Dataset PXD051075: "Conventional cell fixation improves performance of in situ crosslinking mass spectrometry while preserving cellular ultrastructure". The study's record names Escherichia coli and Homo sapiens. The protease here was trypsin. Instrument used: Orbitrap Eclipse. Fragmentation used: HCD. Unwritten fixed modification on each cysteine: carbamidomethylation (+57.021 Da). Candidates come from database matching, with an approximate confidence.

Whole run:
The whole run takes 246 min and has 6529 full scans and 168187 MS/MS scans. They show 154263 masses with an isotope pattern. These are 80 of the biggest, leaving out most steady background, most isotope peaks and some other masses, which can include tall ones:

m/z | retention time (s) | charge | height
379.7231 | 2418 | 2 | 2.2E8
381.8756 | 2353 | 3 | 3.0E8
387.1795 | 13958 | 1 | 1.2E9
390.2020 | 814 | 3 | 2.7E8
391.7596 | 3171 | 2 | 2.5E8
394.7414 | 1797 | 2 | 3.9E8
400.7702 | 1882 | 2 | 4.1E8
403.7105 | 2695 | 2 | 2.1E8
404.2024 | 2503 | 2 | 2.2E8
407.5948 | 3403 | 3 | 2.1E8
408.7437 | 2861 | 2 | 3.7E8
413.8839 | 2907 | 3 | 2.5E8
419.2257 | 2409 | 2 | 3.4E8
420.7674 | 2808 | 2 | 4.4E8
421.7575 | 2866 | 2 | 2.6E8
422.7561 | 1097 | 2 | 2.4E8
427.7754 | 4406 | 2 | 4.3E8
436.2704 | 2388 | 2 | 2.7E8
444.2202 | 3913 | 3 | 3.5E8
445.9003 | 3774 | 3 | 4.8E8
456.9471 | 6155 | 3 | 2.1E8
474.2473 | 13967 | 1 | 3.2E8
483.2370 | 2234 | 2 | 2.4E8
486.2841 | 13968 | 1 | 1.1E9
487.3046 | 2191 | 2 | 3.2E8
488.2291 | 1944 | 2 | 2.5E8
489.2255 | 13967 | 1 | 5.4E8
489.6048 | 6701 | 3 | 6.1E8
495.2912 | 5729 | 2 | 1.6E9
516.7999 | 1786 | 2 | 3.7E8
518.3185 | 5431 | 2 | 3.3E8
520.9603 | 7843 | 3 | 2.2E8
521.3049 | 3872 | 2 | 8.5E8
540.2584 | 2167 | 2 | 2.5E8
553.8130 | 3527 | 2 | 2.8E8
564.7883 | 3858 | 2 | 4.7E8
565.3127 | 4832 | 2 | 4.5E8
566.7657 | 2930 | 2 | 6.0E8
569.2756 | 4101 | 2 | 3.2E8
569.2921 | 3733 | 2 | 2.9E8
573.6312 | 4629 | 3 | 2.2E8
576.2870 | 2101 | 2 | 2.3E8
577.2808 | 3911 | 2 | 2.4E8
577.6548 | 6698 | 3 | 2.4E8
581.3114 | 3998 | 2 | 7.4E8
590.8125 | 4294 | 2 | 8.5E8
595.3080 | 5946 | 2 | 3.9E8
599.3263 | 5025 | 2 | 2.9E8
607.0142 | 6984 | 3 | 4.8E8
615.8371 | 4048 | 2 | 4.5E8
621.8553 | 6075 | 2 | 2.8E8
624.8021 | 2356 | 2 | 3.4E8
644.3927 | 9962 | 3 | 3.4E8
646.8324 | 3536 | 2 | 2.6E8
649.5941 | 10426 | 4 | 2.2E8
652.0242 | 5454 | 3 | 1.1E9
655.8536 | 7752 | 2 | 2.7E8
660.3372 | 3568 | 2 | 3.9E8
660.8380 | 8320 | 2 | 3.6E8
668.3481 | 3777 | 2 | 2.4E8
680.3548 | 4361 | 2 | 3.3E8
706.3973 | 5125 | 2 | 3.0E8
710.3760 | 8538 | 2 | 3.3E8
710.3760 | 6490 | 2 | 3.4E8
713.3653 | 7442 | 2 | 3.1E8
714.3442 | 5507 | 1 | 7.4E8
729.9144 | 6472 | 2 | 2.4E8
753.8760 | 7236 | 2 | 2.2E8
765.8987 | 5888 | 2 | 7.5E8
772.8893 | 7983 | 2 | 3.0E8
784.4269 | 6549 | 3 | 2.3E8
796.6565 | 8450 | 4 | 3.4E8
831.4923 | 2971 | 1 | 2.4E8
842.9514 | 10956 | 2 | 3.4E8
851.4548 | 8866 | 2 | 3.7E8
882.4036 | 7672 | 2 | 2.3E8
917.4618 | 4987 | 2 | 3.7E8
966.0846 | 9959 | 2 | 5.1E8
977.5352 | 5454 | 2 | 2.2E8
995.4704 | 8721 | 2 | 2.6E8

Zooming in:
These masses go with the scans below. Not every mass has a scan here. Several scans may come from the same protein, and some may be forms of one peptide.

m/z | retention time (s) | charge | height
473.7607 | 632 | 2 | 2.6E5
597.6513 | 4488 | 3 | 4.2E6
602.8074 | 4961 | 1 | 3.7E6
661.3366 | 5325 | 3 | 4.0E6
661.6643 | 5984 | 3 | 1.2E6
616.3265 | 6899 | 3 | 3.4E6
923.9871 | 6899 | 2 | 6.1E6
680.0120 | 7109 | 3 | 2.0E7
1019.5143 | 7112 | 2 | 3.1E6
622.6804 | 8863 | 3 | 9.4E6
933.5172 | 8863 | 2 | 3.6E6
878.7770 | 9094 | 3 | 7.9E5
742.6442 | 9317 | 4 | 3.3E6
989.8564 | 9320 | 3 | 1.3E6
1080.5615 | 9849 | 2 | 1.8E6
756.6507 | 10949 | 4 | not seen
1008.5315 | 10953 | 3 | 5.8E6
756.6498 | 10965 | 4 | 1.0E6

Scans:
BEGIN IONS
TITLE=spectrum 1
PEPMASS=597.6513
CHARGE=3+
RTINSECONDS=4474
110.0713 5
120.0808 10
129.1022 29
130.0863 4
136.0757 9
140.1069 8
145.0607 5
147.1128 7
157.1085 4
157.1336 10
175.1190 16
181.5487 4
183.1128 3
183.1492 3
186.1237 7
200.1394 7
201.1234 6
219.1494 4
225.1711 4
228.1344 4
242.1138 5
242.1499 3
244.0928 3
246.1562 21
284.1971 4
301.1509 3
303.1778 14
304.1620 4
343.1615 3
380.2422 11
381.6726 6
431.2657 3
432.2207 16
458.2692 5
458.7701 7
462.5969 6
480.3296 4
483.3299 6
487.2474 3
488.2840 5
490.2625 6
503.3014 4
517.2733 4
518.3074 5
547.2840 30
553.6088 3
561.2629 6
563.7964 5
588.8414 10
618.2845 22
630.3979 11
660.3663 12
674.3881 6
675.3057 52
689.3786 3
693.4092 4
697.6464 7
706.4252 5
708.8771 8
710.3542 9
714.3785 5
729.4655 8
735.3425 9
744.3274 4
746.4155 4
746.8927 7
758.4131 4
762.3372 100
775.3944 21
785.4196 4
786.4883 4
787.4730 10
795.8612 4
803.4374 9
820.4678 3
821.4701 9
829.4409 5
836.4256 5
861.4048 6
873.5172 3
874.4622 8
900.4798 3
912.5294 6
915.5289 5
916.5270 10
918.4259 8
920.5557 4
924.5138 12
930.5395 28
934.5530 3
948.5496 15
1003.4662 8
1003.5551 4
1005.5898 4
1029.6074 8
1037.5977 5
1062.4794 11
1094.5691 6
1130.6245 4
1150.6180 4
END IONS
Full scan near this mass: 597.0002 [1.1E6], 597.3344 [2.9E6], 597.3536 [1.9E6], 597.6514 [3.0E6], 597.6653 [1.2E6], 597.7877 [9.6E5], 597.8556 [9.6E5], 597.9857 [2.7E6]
Candidate: AKGILFVGSGVSGGEEGAR
P(correct): 99%
Fragment ions: y1 = 175.1190, y2 = 246.1562, y3 = 303.1778, y4 = 432.2207, y5 = 561.2629, y6 = 618.2845, y7 = 675.3057, y8 = 762.3372, y8^2+ = 381.6726, y9 = 861.4048, y10 = 918.4259, y12 = 1062.4794, b2 = 200.1394, b5 = 483.3299, b6 = 630.3979, b7 = 729.4655, b8 = 786.4883, b9 = 873.5172, b10 = 930.5395, b11 = 1029.6074, y1-18 = 157.1085, y8-18 = 744.3274, b2-17 = 183.1128, b3-18^2+ = 120.0808, b10-18 = 912.5294, int(GS) = 145.0607, int(KG) = 186.1237, int(GGE) = 244.0928, int(GIL) = 284.1971, int(VGSG) = 301.1509, int(GILF) = 431.2657
Probable co-eluting peptide: RIPIPELEAR/2 at m/z 597.35, with b4 = 480.3296, y4 = 488.2840, b6 = 706.4252, y6 = 714.3785, y8 = 924.5138, b8 = 948.5496, y9 = 1037.5977

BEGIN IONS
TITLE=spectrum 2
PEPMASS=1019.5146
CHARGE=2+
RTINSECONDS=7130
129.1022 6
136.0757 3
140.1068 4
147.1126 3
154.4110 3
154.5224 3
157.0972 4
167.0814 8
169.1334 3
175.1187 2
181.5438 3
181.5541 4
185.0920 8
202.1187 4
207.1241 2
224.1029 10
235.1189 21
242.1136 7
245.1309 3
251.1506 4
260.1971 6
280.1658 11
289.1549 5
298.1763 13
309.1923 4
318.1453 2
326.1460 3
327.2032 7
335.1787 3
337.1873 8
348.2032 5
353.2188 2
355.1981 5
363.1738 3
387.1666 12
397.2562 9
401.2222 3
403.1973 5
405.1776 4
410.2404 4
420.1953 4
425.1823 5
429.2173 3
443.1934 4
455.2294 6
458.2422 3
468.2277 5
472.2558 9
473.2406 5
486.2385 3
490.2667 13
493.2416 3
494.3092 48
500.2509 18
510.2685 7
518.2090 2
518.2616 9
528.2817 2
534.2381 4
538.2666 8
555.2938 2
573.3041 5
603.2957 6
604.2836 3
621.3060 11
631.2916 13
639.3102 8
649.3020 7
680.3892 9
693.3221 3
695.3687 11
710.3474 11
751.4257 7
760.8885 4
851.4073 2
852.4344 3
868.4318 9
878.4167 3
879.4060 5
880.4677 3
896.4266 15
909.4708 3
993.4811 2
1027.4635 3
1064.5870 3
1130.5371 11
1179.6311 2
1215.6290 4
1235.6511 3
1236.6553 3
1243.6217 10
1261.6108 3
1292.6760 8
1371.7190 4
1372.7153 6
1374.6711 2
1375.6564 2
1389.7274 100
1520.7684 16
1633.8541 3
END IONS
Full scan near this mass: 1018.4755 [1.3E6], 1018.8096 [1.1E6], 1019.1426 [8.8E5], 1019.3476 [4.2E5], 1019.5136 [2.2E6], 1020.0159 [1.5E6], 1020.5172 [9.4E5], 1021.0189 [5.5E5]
Candidate: YGPSLMPGGNK[+56.0262]EAWPHIK
P(correct): 90%
Fragment ions: y1 = 147.1126, y2 = 260.1971, y3 = 397.2562, y4 = 494.3092, y5 = 680.3892, y6 = 751.4257, y7 = 880.4677, y8 = 1064.5870, y10 = 1235.6511, y11 = 1292.6760, y12 = 1389.7274, y12^2+ = 695.3687, y13 = 1520.7684, y13^2+ = 760.8885, y14 = 1633.8541, y16^2+ = 909.4708, b3 = 318.1453, b4 = 405.1776, b5 = 518.2616, b6 = 649.3020, y1-18 = 129.1022, y12-18 = 1371.7190, y15-17^2+ = 852.4344, b4-18 = 387.1666, b5-18 = 500.2509, b6-18 = 631.2916, a5 = 490.2667, a6 = 621.3060, int(PS-28) = 157.0972, int(PS-18) = 167.0814, int(PS) = 185.0920, int(PH-28) = 207.1241, int(GPS-18) = 224.1029, int(PH) = 235.1189, int(GPS) = 242.1136, int(LM) = 245.1309, int(HI) = 251.1506, int(PSL-18) = 280.1658, int(PSL) = 298.1763, int(PGGN) = 326.1460, int(PHI) = 348.2032, int(GPSL) = 355.1981, int(PSLM) = 429.2173, int(PGGNK[+56.0262]) = 510.2685, int(PGGNK[+56.0262]E) = 639.3102, immonium Y = 136.0757, y10 13C = 1236.6553, y12-18 13C = 1372.7153

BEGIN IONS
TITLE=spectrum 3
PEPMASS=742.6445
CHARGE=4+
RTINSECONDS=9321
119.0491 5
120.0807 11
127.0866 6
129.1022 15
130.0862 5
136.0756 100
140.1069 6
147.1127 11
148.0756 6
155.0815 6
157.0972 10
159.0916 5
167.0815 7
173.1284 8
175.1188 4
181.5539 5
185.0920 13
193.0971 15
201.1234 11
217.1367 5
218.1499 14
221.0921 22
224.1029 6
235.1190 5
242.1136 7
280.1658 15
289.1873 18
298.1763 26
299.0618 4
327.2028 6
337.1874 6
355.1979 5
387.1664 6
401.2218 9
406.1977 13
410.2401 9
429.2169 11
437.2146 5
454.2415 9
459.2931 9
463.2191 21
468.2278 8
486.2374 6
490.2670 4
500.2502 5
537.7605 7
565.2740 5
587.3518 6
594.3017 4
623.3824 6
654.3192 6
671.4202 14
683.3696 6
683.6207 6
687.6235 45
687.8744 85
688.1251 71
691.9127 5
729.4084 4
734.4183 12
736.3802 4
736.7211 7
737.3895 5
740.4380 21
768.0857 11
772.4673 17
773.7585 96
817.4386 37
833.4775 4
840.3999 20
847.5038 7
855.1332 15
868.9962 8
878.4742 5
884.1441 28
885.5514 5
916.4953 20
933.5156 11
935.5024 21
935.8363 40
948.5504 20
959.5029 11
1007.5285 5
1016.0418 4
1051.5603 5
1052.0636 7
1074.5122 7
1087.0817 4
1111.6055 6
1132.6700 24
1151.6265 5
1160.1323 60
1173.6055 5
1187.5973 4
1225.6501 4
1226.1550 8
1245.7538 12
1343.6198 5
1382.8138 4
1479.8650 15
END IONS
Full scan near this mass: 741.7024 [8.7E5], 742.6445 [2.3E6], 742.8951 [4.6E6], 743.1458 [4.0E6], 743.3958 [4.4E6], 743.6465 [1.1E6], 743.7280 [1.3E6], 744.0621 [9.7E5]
Relative to scan 2, this peptide measures about 929.53 Da heavier. Recurring here: scan 2's y1. Shifted by that mass, divided by the ion's charge: that scan's y12^2+ to 1160.1323 (y21^2+ here), y13^2+ to 1225.6501 (y22^2+ here).
Candidate: YGPSLMPGGNKEAWPHIK[+56.0262]TIFQGIAAK
P(correct): 90%
Fragment ions: y1 = 147.1127, y2 = 218.1499, y3 = 289.1873, y5 = 459.2931, y6 = 587.3518, y7 = 734.4183, y8 = 847.5038, y9 = 948.5504, y10 = 1132.6700, y11 = 1245.7538, y11^2+ = 623.3824, y12 = 1382.8138, y12^2+ = 691.9127, y13 = 1479.8650, y13^2+ = 740.4380, y14^2+ = 833.4775, y15^2+ = 868.9962, y16^2+ = 933.5156, y20^2+ = 1111.6055, y21^2+ = 1160.1323, y21^3+ = 773.7585, y22^2+ = 1225.6501, y22^3+ = 817.4386, y23^3+ = 855.1332, y24^3+ = 884.1441, y25^3+ = 916.4953, y25^4+ = 687.6235, y26^3+ = 935.5024, b2 = 221.0921, y1-18 = 129.1022, y1-17 = 130.0862, y2-17 = 201.1234, y21-17^2+ = 1151.6265, b4-18 = 387.1664, b5-18 = 500.2502, a2 = 193.0971, int(GP-28) = 127.0866, int(GP) = 155.0815, int(PS-28) = 157.0972, int(PS-18) = 167.0815, int(PS) = 185.0920, int(GPS-18) = 224.1029, int(PH) = 235.1190, int(GPS) = 242.1136, int(PSL-18) = 280.1658, int(PSL) = 298.1763, int(GPSL) = 355.1979, int(PSLM) = 429.2169, int(PGGNK) = 454.2415, int(TIFQ) = 490.2670, immonium F = 120.0807, immonium Y = 136.0756, immonium W = 159.0916, y25^4+ 13C = 687.8744, y25^4+ 13C2 = 688.1251, y26^3+ 13C = 935.8363, y22^2+ 13C = 1226.1550

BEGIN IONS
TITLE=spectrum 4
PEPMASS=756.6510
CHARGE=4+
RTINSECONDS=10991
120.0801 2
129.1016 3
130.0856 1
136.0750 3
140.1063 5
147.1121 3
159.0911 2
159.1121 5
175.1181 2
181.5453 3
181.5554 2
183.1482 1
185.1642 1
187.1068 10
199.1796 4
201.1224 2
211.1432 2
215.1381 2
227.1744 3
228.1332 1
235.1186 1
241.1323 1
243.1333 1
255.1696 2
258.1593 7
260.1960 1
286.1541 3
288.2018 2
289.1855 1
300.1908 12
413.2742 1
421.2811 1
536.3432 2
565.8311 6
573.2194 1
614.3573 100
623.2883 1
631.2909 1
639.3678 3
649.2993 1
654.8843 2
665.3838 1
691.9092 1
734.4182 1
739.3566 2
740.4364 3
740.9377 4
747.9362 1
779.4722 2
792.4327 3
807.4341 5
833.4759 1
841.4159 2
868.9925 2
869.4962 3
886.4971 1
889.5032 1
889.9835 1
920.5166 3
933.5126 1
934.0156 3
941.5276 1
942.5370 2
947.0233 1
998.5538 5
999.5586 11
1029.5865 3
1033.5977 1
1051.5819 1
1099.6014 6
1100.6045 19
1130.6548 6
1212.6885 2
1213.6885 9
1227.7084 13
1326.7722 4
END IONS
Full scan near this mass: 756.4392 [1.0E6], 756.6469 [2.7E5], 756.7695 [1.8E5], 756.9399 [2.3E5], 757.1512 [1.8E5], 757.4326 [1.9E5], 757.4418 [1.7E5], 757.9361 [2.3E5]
Candidate: YGPSLMPGGNK[+56.0262]EAWPHIK[+56.0262]TIFQGIAAK
P(correct): 35%
Fragment ions: y1 = 147.1121, y3 = 289.1855, y7 = 734.4182, y12^2+ = 691.9092, y13^2+ = 740.4364, y14^2+ = 833.4759, y15^2+ = 868.9925, y16^2+ = 933.5126, y21^3+ = 792.4327, b6 = 649.2993, y1-18 = 129.1016, y1-17 = 130.0856, y2-17 = 201.1224, b6-18 = 631.2909, immonium F = 120.0801, immonium Y = 136.0750, immonium W = 159.0911, y13^2+ 13C = 740.9377, y15^2+ 13C = 869.4962, y16^2+ 13C = 934.0156

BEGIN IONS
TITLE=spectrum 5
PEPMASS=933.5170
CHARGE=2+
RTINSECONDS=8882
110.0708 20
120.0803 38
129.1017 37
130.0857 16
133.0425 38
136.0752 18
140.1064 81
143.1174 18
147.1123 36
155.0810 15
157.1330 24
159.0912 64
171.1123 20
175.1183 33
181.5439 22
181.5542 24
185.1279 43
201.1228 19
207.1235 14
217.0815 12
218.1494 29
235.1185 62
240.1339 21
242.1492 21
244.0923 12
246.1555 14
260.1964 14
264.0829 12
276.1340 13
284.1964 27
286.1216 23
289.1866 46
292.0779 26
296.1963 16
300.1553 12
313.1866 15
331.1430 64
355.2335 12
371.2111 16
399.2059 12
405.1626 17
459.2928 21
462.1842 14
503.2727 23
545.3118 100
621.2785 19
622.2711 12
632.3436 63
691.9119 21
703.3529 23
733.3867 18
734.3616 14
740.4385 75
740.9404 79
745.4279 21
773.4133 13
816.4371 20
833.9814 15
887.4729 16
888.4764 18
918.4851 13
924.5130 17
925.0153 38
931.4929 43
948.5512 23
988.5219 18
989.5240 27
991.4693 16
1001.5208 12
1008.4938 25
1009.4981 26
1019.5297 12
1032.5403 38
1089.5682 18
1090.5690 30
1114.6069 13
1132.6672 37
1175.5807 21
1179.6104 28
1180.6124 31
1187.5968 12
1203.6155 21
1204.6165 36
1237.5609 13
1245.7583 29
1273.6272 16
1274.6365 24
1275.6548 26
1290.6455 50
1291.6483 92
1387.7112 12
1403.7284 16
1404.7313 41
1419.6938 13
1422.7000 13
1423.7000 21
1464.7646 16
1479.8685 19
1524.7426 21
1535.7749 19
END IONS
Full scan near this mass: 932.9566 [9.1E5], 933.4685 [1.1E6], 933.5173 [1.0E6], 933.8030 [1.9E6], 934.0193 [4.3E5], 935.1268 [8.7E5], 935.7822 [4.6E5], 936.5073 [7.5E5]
Against scan 3, the neutral mass is about 1101.53 Da lighter. Shared peaks include scan 3's y3, y5, y9, y10, y11, y12^2+, y13 and y13^2+.
Candidate: EAWPHIK[+56.0262]TIFQGIAAK
P(correct): 90%
Fragment ions: y1 = 147.1123, y2 = 218.1494, y3 = 289.1866, y5 = 459.2928, y9 = 948.5512, y10 = 1132.6672, y11 = 1245.7583, y12^2+ = 691.9119, y13 = 1479.8685, y13^2+ = 740.4385, b5 = 621.2785, b6 = 734.3616, b7 = 918.4851, b8 = 1019.5297, b12 = 1464.7646, y1-18 = 129.1017, y1-17 = 130.0857, y2-17 = 201.1228, b8-18 = 1001.5208, b9-18 = 1114.6069, b14-17^2+ = 816.4371, p-18^2+ = 924.5130, int(GIA) = 242.1492, int(GIAA) = 313.1866, immonium H = 110.0708, immonium F = 120.0803, immonium W = 159.0912, y13^2+ 13C = 740.9404

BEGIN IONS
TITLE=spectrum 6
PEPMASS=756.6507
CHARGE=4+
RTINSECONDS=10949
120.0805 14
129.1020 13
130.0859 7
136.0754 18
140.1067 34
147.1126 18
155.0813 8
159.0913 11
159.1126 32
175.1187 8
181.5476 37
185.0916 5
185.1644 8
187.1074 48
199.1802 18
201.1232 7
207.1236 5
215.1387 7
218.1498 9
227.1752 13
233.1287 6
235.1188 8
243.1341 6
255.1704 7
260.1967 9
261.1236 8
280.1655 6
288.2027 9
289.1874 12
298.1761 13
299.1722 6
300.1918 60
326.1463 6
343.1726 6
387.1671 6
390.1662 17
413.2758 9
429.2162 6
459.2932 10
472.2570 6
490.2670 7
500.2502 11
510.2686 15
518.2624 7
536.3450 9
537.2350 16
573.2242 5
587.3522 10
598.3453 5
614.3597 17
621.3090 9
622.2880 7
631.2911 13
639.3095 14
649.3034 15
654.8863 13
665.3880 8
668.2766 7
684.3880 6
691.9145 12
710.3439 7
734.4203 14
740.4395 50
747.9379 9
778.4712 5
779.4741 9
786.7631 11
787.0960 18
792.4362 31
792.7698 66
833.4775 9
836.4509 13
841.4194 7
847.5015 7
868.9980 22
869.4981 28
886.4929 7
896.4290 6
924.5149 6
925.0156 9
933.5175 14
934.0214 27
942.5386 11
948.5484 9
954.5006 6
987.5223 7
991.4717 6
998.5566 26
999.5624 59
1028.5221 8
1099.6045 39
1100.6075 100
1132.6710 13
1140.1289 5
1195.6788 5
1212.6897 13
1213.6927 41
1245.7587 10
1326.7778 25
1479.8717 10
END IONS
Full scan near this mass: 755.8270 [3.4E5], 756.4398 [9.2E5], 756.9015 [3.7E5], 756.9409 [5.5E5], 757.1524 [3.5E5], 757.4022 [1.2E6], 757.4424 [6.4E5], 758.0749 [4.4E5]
Relative to scan 3, the neutral mass is about 56.02 Da heavier. The peaks in common include scan 3's y10, y11, y12^2+, y13, y13^2+, y14^2+, y15^2+ and y16^2+. Shifted by that mass, divided by the ion's charge: that scan's y21^3+ to 792.4362.
Candidate: YGPSLMPGGNK[+56.0262]EAWPHIK[+56.0262]TIFQGIAAK
P(correct): 85%
Fragment ions: y1 = 147.1126, y2 = 218.1498, y3 = 289.1874, y5 = 459.2932, y6 = 587.3522, y7 = 734.4203, y8 = 847.5015, y9 = 948.5484, y10 = 1132.6710, y11 = 1245.7587, y12^2+ = 691.9145, y13 = 1479.8717, y13^2+ = 740.4395, y14^2+ = 833.4775, y15^2+ = 868.9980, y16^2+ = 933.5175, y21^3+ = 792.4362, b5 = 518.2624, b6 = 649.3034, y1-18 = 129.1020, y1-17 = 130.0859, y2-17 = 201.1232, y16-18^2+ = 924.5149, b4-18 = 387.1671, b5-18 = 500.2502, b6-18 = 631.2911, a5 = 490.2670, a6 = 621.3090, int(PSL-18) = 280.1655, int(PSL) = 298.1761, int(QGI) = 299.1722, int(PGGN) = 326.1463, int(PSLM) = 429.2162, int(PGGNK[+56.0262]) = 510.2686, int(PGGNK[+56.0262]E) = 639.3095, immonium F = 120.0805, immonium Y = 136.0754, immonium W = 159.0913, y21^3+ 13C = 792.7698, y15^2+ 13C = 869.4981, y16-18^2+ 13C = 925.0156, y16^2+ 13C = 934.0214

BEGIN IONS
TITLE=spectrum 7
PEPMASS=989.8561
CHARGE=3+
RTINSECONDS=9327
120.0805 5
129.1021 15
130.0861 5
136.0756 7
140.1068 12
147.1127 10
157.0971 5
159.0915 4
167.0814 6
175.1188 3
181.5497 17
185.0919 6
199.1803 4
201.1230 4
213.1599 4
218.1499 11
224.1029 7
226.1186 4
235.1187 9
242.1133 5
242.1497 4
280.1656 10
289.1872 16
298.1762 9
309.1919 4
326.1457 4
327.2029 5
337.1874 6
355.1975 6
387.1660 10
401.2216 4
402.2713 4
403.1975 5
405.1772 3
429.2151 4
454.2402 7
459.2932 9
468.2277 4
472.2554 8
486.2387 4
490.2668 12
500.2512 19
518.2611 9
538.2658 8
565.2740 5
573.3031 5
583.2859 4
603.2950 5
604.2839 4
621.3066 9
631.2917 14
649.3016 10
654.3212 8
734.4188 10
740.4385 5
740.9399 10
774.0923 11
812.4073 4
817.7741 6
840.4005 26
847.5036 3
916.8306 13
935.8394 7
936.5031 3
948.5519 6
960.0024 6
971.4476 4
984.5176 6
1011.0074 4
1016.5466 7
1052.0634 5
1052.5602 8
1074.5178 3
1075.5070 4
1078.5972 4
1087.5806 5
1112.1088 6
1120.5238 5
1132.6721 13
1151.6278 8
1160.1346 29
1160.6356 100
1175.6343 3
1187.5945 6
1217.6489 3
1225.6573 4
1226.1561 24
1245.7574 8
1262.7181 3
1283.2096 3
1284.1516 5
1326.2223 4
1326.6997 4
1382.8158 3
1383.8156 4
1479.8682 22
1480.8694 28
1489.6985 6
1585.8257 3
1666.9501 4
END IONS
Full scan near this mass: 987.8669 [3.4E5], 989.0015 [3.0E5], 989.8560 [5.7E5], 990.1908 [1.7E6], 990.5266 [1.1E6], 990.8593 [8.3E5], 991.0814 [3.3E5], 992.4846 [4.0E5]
The same neutral mass as scan 3, in a different charge state and at about the same time. The peaks in common include scan 3's y9, y10, y11, y12, y13, y13^2+, y21^2+ and y22^2+.
Candidate: YGPSLMPGGNKEAWPHIK[+56.0262]TIFQGIAAK
P(correct): 90%
Fragment ions: y1 = 147.1127, y2 = 218.1499, y3 = 289.1872, y4 = 402.2713, y5 = 459.2932, y7 = 734.4188, y8 = 847.5036, y9 = 948.5519, y10 = 1132.6721, y11 = 1245.7574, y12 = 1382.8158, y13 = 1479.8682, y13^2+ = 740.4385, y21^2+ = 1160.1346, y22^2+ = 1225.6573, b4 = 405.1772, b5 = 518.2611, b6 = 649.3016, y1-18 = 129.1021, y1-17 = 130.0861, y2-17 = 201.1230, y21-17^2+ = 1151.6278, b4-18 = 387.1660, b5-18 = 500.2512, b6-18 = 631.2917, a5 = 490.2668, a6 = 621.3066, int(GPS-18) = 224.1029, int(GPS) = 242.1133, int(GIA) = 242.1497, int(PSL-18) = 280.1656, int(PSL) = 298.1762, int(PGGN) = 326.1457, int(GPSL) = 355.1975, int(PSLM) = 429.2151, int(PGGNK) = 454.2402, int(PGGNKE) = 583.2859, immonium F = 120.0805, immonium Y = 136.0756, immonium W = 159.0915, y12 13C = 1383.8156, y13 13C = 1480.8694

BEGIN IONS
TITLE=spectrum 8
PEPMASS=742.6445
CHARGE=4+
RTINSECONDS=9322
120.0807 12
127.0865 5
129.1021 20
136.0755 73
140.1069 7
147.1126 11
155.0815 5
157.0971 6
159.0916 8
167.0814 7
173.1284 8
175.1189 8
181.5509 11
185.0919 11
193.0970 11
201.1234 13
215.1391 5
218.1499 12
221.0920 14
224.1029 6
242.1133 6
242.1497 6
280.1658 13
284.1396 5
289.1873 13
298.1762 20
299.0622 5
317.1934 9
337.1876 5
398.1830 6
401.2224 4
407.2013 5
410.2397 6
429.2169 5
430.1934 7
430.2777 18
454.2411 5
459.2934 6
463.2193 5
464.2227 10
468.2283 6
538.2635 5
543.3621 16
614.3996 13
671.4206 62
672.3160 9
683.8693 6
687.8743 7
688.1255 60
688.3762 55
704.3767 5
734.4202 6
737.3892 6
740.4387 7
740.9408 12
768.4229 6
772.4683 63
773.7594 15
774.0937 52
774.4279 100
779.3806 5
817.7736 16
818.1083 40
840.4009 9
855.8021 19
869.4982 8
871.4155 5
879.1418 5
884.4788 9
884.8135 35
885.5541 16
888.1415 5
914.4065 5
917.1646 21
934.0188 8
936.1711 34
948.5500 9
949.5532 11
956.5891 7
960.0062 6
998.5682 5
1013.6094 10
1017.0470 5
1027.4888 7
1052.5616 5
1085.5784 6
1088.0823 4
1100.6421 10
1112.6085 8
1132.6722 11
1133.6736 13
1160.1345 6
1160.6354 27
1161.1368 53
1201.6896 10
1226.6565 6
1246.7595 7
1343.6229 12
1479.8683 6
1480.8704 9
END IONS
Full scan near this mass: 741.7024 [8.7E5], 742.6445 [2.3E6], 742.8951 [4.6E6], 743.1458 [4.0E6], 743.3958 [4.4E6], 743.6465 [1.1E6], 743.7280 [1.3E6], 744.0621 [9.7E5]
Candidate: YGPSLMPGGNKEAWPHIK[+56.0262]TIFQGIAAK
P(correct): 40%
Fragment ions: y1 = 147.1126, y2 = 218.1499, y3 = 289.1873, y5 = 459.2934, y7 = 734.4202, y9 = 948.5500, y10 = 1132.6722, y13 = 1479.8683, y13^2+ = 740.4387, y21^2+ = 1160.1345, y21^3+ = 773.7594, b2 = 221.0920, y1-18 = 129.1021, y2-17 = 201.1234, a2 = 193.0970, immonium F = 120.0807, immonium Y = 136.0755, immonium W = 159.0916, y9 13C = 949.5532, y10 13C = 1133.6736, y13 13C = 1480.8704

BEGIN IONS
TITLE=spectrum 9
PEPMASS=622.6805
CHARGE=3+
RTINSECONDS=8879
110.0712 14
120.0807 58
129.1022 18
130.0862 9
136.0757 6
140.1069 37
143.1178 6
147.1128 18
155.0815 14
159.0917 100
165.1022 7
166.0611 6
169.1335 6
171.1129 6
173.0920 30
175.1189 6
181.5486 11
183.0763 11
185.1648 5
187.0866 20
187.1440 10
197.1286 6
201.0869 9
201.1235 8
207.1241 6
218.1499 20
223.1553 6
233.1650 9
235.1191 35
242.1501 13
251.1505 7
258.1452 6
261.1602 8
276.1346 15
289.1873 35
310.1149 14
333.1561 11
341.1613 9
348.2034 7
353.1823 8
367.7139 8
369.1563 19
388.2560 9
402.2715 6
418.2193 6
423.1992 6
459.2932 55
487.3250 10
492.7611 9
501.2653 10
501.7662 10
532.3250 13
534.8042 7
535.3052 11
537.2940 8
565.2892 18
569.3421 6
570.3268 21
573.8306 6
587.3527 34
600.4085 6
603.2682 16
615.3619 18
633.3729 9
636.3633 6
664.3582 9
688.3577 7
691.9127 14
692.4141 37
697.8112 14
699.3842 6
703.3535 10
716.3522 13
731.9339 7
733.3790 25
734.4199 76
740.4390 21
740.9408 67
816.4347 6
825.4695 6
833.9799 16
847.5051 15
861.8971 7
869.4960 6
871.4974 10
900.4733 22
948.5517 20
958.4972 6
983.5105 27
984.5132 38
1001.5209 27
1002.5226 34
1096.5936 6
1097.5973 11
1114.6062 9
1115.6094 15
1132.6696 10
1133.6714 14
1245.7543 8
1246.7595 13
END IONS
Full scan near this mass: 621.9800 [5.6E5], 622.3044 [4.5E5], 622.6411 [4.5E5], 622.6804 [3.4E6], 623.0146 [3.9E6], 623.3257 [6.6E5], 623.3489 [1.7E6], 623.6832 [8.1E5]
Same neutral mass as scan 5, in a different charge state and at about the same time. Recurring here: scan 5's y2, y3, y5, y9, y10, y11, y12^2+ and y13^2+.
Candidate: EAWPHIK[+56.0262]TIFQGIAAK
P(correct): 90%
Fragment ions: y1 = 147.1128, y2 = 218.1499, y3 = 289.1873, y4 = 402.2715, y5 = 459.2932, y6 = 587.3527, y7 = 734.4199, y7^2+ = 367.7139, y8 = 847.5051, y9 = 948.5517, y10 = 1132.6696, y11 = 1245.7543, y12^2+ = 691.9127, y13^2+ = 740.4390, b2 = 201.0869, y1-18 = 129.1022, y1-17 = 130.0862, y2-17 = 201.1235, y6-17 = 570.3268, b2-18 = 183.0763, b3-18 = 369.1563, b5-18 = 603.2682, b6-18 = 716.3522, b7-18 = 900.4733, b8-18 = 1001.5209, b8-18^2+ = 501.2653, b9-18 = 1114.6062, b14-17^2+ = 816.4347, a2 = 173.0920, int(GI-28) = 143.1178, int(GI) = 171.1129, int(PH-28) = 207.1241, int(HI-28) = 223.1553, int(IF-28) = 233.1650, int(PH) = 235.1191, int(GIA) = 242.1501, int(HI) = 251.1505, int(IF) = 261.1602, int(FQ) = 276.1346, int(FQG) = 333.1561, int(PHI) = 348.2034, int(PHIK[+56.0262]) = 532.3250, int(PHIK[+56.0262]T) = 633.3729, immonium H = 110.0712, immonium F = 120.0807, immonium W = 159.0917, b8-18^2+ 13C = 501.7662, b8-18 13C = 1002.5226, y10 13C = 1133.6714

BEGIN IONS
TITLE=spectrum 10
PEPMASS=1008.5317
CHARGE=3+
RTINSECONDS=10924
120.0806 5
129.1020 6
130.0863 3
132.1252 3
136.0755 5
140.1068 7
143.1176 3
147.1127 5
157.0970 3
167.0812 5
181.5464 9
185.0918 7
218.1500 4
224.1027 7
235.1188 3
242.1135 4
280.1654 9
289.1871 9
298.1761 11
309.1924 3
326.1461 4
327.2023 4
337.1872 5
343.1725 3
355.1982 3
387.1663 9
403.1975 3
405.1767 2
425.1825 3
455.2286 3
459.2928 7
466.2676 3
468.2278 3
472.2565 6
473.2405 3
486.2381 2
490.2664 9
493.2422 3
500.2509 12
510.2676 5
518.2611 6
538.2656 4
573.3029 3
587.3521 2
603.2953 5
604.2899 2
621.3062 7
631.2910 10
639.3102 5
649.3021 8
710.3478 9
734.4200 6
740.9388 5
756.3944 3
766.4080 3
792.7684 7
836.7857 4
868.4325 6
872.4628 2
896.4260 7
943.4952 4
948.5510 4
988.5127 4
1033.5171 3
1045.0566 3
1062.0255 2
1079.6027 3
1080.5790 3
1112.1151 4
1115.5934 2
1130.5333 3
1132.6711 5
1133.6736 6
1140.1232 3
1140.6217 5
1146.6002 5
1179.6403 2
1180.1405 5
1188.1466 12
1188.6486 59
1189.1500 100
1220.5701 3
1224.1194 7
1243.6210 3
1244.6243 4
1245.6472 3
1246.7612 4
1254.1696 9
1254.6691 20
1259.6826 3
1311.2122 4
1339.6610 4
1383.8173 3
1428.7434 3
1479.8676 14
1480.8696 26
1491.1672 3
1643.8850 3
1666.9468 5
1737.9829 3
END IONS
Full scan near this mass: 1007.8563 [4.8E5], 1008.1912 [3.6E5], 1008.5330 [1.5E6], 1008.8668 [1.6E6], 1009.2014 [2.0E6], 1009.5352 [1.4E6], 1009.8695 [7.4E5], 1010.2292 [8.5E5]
Candidate: YGPSLMPGGNK[+56.0262]EAWPHIK[+56.0262]TIFQGIAAK
P(correct): 35%
Fragment ions: y1 = 147.1127, y2 = 218.1500, y3 = 289.1871, y5 = 459.2928, y6 = 587.3521, y7 = 734.4200, y9 = 948.5510, y10 = 1132.6711, y13 = 1479.8676, y21^2+ = 1188.1466, b4 = 405.1767, b5 = 518.2611, b6 = 649.3021, y1-18 = 129.1020, y1-17 = 130.0863, y9-17^2+ = 466.2676, y21-17^2+ = 1179.6403, b4-18 = 387.1663, b5-18 = 500.2509, b6-18 = 631.2910, a5 = 490.2664, a6 = 621.3062, immonium F = 120.0806, immonium Y = 136.0755, y10 13C = 1133.6736, y21-17^2+ 13C = 1180.1405

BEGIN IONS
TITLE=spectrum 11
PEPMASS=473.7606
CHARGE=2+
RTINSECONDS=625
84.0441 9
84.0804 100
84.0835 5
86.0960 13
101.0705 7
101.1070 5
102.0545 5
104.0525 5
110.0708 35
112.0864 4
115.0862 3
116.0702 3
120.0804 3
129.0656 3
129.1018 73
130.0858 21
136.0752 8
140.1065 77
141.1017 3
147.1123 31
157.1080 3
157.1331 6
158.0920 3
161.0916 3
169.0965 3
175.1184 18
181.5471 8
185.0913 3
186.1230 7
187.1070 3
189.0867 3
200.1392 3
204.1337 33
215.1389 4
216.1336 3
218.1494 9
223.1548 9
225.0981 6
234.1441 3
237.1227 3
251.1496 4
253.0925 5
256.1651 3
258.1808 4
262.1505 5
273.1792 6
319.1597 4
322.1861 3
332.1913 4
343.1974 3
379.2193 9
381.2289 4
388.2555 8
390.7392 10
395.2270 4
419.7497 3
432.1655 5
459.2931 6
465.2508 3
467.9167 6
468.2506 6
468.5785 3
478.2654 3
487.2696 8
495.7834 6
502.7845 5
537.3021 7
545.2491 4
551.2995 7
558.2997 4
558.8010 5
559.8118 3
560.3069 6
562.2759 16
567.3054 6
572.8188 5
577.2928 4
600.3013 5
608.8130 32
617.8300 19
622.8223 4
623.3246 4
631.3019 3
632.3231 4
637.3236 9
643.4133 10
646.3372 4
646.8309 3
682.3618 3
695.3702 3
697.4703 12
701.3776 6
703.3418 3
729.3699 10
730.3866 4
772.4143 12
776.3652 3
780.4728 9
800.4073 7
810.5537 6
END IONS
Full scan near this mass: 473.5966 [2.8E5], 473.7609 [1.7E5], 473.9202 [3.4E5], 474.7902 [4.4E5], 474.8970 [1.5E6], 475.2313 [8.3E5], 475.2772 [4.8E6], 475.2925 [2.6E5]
Candidate: CRDLK[+56.0262]AK
P(correct): 30%
Fragment ions: y1 = 147.1123, y2 = 218.1494, y4^2+ = 258.1808, b3 = 432.1655, b4 = 545.2491, b5 = 729.3699, b6 = 800.4073, y1-18 = 129.1018, y1-17 = 130.0858, y2-18 = 200.1392, a5 = 701.3776, a6 = 772.4143, p-17^2+ = 465.2508, immonium K-17 = 84.0804, immonium L/I = 86.0960, immonium K = 101.1070, immonium R-17 = 112.0864

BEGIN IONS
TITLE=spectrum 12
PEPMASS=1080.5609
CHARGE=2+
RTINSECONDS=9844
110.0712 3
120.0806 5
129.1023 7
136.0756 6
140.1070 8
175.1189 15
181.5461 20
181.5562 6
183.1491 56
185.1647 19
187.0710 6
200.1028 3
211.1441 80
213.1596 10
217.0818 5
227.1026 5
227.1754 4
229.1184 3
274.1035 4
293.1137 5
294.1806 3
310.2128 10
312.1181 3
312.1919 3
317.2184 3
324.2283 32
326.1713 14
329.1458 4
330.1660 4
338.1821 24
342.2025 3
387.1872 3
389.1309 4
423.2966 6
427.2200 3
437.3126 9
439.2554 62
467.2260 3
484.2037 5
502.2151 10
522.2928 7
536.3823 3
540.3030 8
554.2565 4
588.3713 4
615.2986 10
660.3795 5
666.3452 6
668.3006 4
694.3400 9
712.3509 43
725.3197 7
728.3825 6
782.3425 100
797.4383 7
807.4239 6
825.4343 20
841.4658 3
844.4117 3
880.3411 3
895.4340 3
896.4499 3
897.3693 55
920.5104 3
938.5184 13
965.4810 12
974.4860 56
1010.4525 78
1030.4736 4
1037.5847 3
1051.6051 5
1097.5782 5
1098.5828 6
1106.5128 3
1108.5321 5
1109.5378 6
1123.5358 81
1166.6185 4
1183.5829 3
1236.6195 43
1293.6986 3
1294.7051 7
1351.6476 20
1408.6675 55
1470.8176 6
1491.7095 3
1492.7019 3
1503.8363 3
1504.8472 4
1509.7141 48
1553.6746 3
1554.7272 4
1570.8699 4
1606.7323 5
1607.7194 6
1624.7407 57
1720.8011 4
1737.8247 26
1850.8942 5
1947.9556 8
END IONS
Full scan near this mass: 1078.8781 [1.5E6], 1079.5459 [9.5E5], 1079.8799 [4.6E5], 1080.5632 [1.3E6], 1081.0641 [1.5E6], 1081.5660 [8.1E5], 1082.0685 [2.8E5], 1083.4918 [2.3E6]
Candidate: LVPLLDTGDIIIDGGNSEYR
P(correct): 99%
Fragment ions: y1 = 175.1189, y2 = 338.1821, y3 = 467.2260, y4 = 554.2565, y5 = 668.3006, y6 = 725.3197, y7 = 782.3425, y8 = 897.3693, y9 = 1010.4525, y10 = 1123.5358, y11 = 1236.6195, y12 = 1351.6476, y13 = 1408.6675, y14 = 1509.7141, y15 = 1624.7407, y16 = 1737.8247, y18 = 1947.9556, y18^2+ = 974.4860, b2 = 213.1596, b3 = 310.2128, b4 = 423.2966, b5 = 536.3823, b10 = 1037.5847, y8-17 = 880.3411, y10-17 = 1106.5128, y14-18 = 1491.7095, y14-17 = 1492.7019, y15-18 = 1606.7323, y15-17 = 1607.7194, y16-17 = 1720.8011, y18-18^2+ = 965.4810, a2 = 185.1647, int(PL-28) = 183.1491, int(PL) = 211.1441, int(LL) = 227.1754, int(LD) = 229.1184, int(DTG) = 274.1035, int(EY) = 293.1137, int(PLL) = 324.2283, int(LLD) = 342.2025, int(LDTG) = 387.1872, int(DTGD) = 389.1309, int(PLLD) = 439.2554, immonium Y = 136.0756
Probable co-eluting peptide: SELPLDPLPVPTEEGNPLLK/2 at m/z 1079.59, with b2 = 217.0818, b3 = 330.1660, b4 = 427.2200, b5 = 540.3030, y10 = 1097.5782, y12 = 1293.6986, y14 = 1503.8363

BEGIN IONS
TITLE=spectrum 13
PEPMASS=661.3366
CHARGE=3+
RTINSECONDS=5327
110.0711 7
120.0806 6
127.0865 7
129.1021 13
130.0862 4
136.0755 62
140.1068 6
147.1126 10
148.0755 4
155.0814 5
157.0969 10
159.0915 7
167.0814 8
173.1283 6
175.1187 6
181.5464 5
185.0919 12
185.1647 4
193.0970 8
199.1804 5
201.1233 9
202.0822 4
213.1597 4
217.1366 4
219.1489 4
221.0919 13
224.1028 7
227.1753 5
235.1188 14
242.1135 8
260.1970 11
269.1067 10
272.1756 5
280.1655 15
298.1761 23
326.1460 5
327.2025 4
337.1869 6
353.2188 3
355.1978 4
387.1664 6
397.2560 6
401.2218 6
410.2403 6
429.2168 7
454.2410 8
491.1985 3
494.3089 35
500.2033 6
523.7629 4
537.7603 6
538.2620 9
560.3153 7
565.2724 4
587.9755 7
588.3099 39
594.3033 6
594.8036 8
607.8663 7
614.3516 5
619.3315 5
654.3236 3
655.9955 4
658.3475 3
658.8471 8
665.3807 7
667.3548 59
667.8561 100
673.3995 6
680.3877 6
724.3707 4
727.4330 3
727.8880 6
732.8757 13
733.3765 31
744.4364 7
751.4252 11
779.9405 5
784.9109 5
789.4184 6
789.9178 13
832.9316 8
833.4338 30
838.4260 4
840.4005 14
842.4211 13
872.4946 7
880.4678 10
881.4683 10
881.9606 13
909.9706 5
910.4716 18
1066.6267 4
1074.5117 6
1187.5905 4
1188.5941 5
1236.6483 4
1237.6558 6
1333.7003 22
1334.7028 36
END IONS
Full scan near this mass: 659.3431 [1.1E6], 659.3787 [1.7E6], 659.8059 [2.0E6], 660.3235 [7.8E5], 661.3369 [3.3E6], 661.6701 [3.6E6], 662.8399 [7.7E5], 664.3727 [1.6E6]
Compared with scan 2, this peptide measures about 56.03 Da lighter. Recurring here: scan 2's y1, y2, y3, y4, y5, y6 and y7. Shifted by that mass, divided by the ion's charge: that scan's y11 to 1236.6483, y12 to 1333.7003, y12^2+ to 667.3548, y13^2+ to 732.8757.
Candidate: YGPSLMPGGNKEAWPHIK
P(correct): 99%
Fragment ions: y1 = 147.1126, y2 = 260.1970, y3 = 397.2560, y4 = 494.3089, y5 = 680.3877, y6 = 751.4252, y7 = 880.4678, y11 = 1236.6483, y12 = 1333.7003, y12^2+ = 667.3548, y13^2+ = 732.8757, y14^2+ = 789.4184, y15^2+ = 832.9316, y16^3+ = 587.9755, y17^2+ = 909.9706, b2 = 221.0919, y1-18 = 129.1021, y1-17 = 130.0862, y12-18^2+ = 658.3475, y12-17^2+ = 658.8471, b4-18 = 387.1664, a2 = 193.0970, int(GPS-18) = 224.1028, int(GPS) = 242.1135, int(PSL-18) = 280.1655, int(PSL) = 298.1761, int(PGGN) = 326.1460, int(GPSL) = 355.1978, int(PSLM) = 429.2168, int(PGGNK) = 454.2410, immonium H = 110.0711, immonium Y = 136.0755, immonium W = 159.0915, y7 13C = 881.4683

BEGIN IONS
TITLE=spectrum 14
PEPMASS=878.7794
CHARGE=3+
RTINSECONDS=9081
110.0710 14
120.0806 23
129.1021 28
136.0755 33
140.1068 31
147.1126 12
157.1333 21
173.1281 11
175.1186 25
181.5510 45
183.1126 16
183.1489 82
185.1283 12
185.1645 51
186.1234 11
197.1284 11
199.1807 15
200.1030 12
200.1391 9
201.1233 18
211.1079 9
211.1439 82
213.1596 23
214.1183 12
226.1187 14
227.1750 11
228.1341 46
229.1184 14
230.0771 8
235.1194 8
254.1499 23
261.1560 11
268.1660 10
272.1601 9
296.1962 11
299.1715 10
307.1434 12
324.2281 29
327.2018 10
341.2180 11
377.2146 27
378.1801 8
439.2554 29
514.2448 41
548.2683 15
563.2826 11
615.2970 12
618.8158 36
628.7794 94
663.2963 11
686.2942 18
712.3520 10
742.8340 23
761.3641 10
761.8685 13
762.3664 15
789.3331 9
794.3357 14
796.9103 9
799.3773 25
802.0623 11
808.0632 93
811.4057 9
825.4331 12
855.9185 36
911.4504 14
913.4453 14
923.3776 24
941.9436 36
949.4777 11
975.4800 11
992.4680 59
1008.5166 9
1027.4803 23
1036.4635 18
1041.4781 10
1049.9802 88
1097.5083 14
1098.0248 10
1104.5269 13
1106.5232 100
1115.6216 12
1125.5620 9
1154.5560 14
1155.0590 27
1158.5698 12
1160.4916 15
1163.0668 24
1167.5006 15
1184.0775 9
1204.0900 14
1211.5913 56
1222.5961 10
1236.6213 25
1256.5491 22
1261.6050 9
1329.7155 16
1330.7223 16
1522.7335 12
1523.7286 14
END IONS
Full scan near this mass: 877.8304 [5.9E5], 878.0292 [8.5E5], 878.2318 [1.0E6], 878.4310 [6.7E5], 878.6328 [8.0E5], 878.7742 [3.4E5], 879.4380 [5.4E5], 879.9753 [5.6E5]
Against scan 12, the neutral mass is about 474.21 Da heavier. Shared peaks include scan 12's b2 and y1. Moved by the same mass, divided by the ion's charge: scan 12's y7 to 1256.5491 (y11 here), y18^2+ to 1211.5913 (y22^2+ here).
Candidate: LVPLLDTGDIIIDGGN[+0.9840]SEYRDTTR
P(correct): 98%
Fragment ions: y1 = 175.1186, y3 = 377.2146, y6 = 811.4057, y8 = 1027.4803, y8^2+ = 514.2448, y11 = 1256.5491, y11^2+ = 628.7794, y12^2+ = 686.2942, y13^2+ = 742.8340, y14^2+ = 799.3773, y15^2+ = 855.9185, y17^2+ = 941.9436, y18^2+ = 992.4680, y19^2+ = 1049.9802, y20^2+ = 1106.5232, y21^2+ = 1163.0668, y22^2+ = 1211.5913, y22^3+ = 808.0632, b2 = 213.1596, y20-18^2+ = 1097.5083, y21-17^2+ = 1154.5560, a2 = 185.1645, int(DGG) = 230.0771, int(PLL) = 324.2281, int(PLLD) = 439.2554, immonium Y = 136.0755, y21-17^2+ 13C = 1155.0590

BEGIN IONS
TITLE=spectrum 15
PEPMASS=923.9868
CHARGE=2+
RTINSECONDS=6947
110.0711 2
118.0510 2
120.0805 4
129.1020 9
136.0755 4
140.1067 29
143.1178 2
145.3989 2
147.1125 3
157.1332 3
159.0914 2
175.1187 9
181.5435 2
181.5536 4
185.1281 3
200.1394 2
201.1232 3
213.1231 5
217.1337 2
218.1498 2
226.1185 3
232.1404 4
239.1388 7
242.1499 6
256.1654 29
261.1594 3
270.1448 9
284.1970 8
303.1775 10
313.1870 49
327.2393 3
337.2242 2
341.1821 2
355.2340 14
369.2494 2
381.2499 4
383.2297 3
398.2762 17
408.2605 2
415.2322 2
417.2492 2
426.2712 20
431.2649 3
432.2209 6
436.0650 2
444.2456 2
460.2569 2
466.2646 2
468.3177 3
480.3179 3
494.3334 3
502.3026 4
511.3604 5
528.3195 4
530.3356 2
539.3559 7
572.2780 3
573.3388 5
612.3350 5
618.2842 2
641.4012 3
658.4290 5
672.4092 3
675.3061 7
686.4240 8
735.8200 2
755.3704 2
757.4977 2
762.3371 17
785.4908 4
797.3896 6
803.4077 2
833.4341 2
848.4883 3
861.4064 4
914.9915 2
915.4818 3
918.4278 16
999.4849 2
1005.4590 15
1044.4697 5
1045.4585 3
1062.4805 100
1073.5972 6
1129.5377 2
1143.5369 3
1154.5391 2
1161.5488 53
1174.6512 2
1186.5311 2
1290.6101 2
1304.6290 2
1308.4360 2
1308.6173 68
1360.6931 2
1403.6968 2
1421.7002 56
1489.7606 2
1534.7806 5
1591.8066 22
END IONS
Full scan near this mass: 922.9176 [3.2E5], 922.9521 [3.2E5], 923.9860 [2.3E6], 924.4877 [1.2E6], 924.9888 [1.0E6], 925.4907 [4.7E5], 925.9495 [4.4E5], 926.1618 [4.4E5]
Compared with scan 1, the neutral mass is about 56.03 Da heavier. Recurring here: scan 1's y3, y4, y6, y7, y8, y9, y10 and y12. Moved by the same mass: scan 1's b2 to 256.1654, b5 to 539.3559, b6 to 686.4240, b7 to 785.4908.
Candidate: AK[+56.0262]GILFVGSGVSGGEEGAR
P(correct): 90%
Fragment ions: y1 = 175.1187, y3 = 303.1775, y4 = 432.2209, y6 = 618.2842, y7 = 675.3061, y8 = 762.3371, y9 = 861.4064, y10 = 918.4278, y11 = 1005.4590, y12 = 1062.4805, y13 = 1161.5488, y14 = 1308.6173, y15 = 1421.7002, y16 = 1534.7806, y17 = 1591.8066, b2 = 256.1654, b3 = 313.1870, b4 = 426.2712, b5 = 539.3559, b6 = 686.4240, b7 = 785.4908, y12-18 = 1044.4697, y12-17 = 1045.4585, y13-18 = 1143.5369, y13-18^2+ = 572.2780, y14-18 = 1290.6101, y15-18 = 1403.6968, b2-17 = 239.1388, b4-18 = 408.2605, a4 = 398.2762, a5 = 511.3604, a6 = 658.4290, a7 = 757.4977, int(K[+56.0262]G) = 242.1499, int(LF) = 261.1594, int(GIL) = 284.1970, int(K[+56.0262]GI) = 355.2340, int(LFVG) = 417.2492, int(GILF) = 431.2649, int(K[+56.0262]GIL) = 468.3177, immonium F = 120.0805

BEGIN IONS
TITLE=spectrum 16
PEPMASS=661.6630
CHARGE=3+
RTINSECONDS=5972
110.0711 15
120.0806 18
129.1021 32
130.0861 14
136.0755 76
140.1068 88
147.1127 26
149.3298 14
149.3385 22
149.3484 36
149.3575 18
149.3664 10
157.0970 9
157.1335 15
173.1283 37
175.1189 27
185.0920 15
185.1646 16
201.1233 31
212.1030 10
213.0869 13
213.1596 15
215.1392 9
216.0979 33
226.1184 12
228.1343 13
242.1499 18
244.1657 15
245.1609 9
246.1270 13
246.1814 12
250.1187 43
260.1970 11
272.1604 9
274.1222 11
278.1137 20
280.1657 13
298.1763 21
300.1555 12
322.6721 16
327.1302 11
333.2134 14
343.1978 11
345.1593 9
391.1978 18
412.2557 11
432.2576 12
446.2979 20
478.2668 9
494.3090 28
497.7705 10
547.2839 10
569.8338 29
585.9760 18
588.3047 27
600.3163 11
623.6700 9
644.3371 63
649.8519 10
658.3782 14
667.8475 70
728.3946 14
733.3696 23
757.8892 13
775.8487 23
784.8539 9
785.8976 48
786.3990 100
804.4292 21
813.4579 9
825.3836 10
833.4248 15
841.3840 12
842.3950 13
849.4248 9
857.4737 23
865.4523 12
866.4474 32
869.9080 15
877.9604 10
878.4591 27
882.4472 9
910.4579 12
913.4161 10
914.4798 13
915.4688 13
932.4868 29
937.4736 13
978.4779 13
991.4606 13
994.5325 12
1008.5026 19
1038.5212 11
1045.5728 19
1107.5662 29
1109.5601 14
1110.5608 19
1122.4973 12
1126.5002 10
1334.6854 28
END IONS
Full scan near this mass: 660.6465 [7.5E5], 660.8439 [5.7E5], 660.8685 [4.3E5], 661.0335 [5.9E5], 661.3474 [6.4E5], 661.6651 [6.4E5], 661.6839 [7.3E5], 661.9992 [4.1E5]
Compared with scan 13, the neutral mass is about 0.98 Da heavier. The peaks in common include that scan's y1, y2 and y4. Shifted by that mass, divided by the ion's charge: scan 13's y12 to 1334.6854, y12^2+ to 667.8475, y13^2+ to 733.3696, y15^2+ to 833.4248, y16^3+ to 588.3047.
Candidate: YGPSLMPGGN[+0.9840]KEAWPHIK
P(correct): 65%
Fragment ions: y1 = 147.1127, y2 = 260.1970, y4 = 494.3090, y12 = 1334.6854, y12^2+ = 667.8475, y13^2+ = 733.3696, y15^2+ = 833.4248, y16^3+ = 588.3047, y17^2+ = 910.4579, y1-18 = 129.1021, y1-17 = 130.0861, b9-18 = 842.3950, immonium H = 110.0711, immonium Y = 136.0755

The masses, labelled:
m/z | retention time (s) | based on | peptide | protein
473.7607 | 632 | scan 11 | CRDLK[+56.0262]AK (only a guess) | PGD, if the peptide is right
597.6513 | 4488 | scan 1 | AKGILFVGSGVSGGEEGAR | PGD
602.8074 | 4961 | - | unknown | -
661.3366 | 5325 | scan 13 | YGPSLMPGGNKEAWPHIK | PGD
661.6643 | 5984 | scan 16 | YGPSLMPGGN[+0.9840]KEAWPHIK (uncertain) | PGD, if the peptide is right
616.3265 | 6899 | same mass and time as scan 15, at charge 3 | AK[+56.0262]GILFVGSGVSGGEEGAR | PGD
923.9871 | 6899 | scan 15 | AK[+56.0262]GILFVGSGVSGGEEGAR | PGD
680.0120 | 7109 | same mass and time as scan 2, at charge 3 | YGPSLMPGGNK[+56.0262]EAWPHIK | PGD
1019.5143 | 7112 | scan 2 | YGPSLMPGGNK[+56.0262]EAWPHIK | PGD
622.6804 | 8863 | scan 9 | EAWPHIK[+56.0262]TIFQGIAAK | PGD
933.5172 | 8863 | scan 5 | EAWPHIK[+56.0262]TIFQGIAAK | PGD
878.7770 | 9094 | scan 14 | LVPLLDTGDIIIDGGN[+0.9840]SEYRDTTR | PGD
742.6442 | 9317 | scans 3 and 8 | YGPSLMPGGNKEAWPHIK[+56.0262]TIFQGIAAK | PGD
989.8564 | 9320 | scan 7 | YGPSLMPGGNKEAWPHIK[+56.0262]TIFQGIAAK | PGD
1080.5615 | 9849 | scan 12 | LVPLLDTGDIIIDGGNSEYR | PGD
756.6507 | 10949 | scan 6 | YGPSLMPGGNK[+56.0262]EAWPHIK[+56.0262]TIFQGIAAK | PGD
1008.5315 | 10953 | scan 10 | YGPSLMPGGNK[+56.0262]EAWPHIK[+56.0262]TIFQGIAAK (only a guess) | PGD, if the peptide is right
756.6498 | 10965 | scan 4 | YGPSLMPGGNK[+56.0262]EAWPHIK[+56.0262]TIFQGIAAK (only a guess) | PGD, if the peptide is right

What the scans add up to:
- Scans 1, 2, 3, 5, 6, 7, 9, 12, 13, 14 and 15: 6 peptides of 6-phosphogluconate dehydrogenase, decarboxylating (PGD, P52209). These scans cover residues 88-111 and 118-163 of its 483 residues. Scans 4, 8, 10, 11 and 16 may belong here too.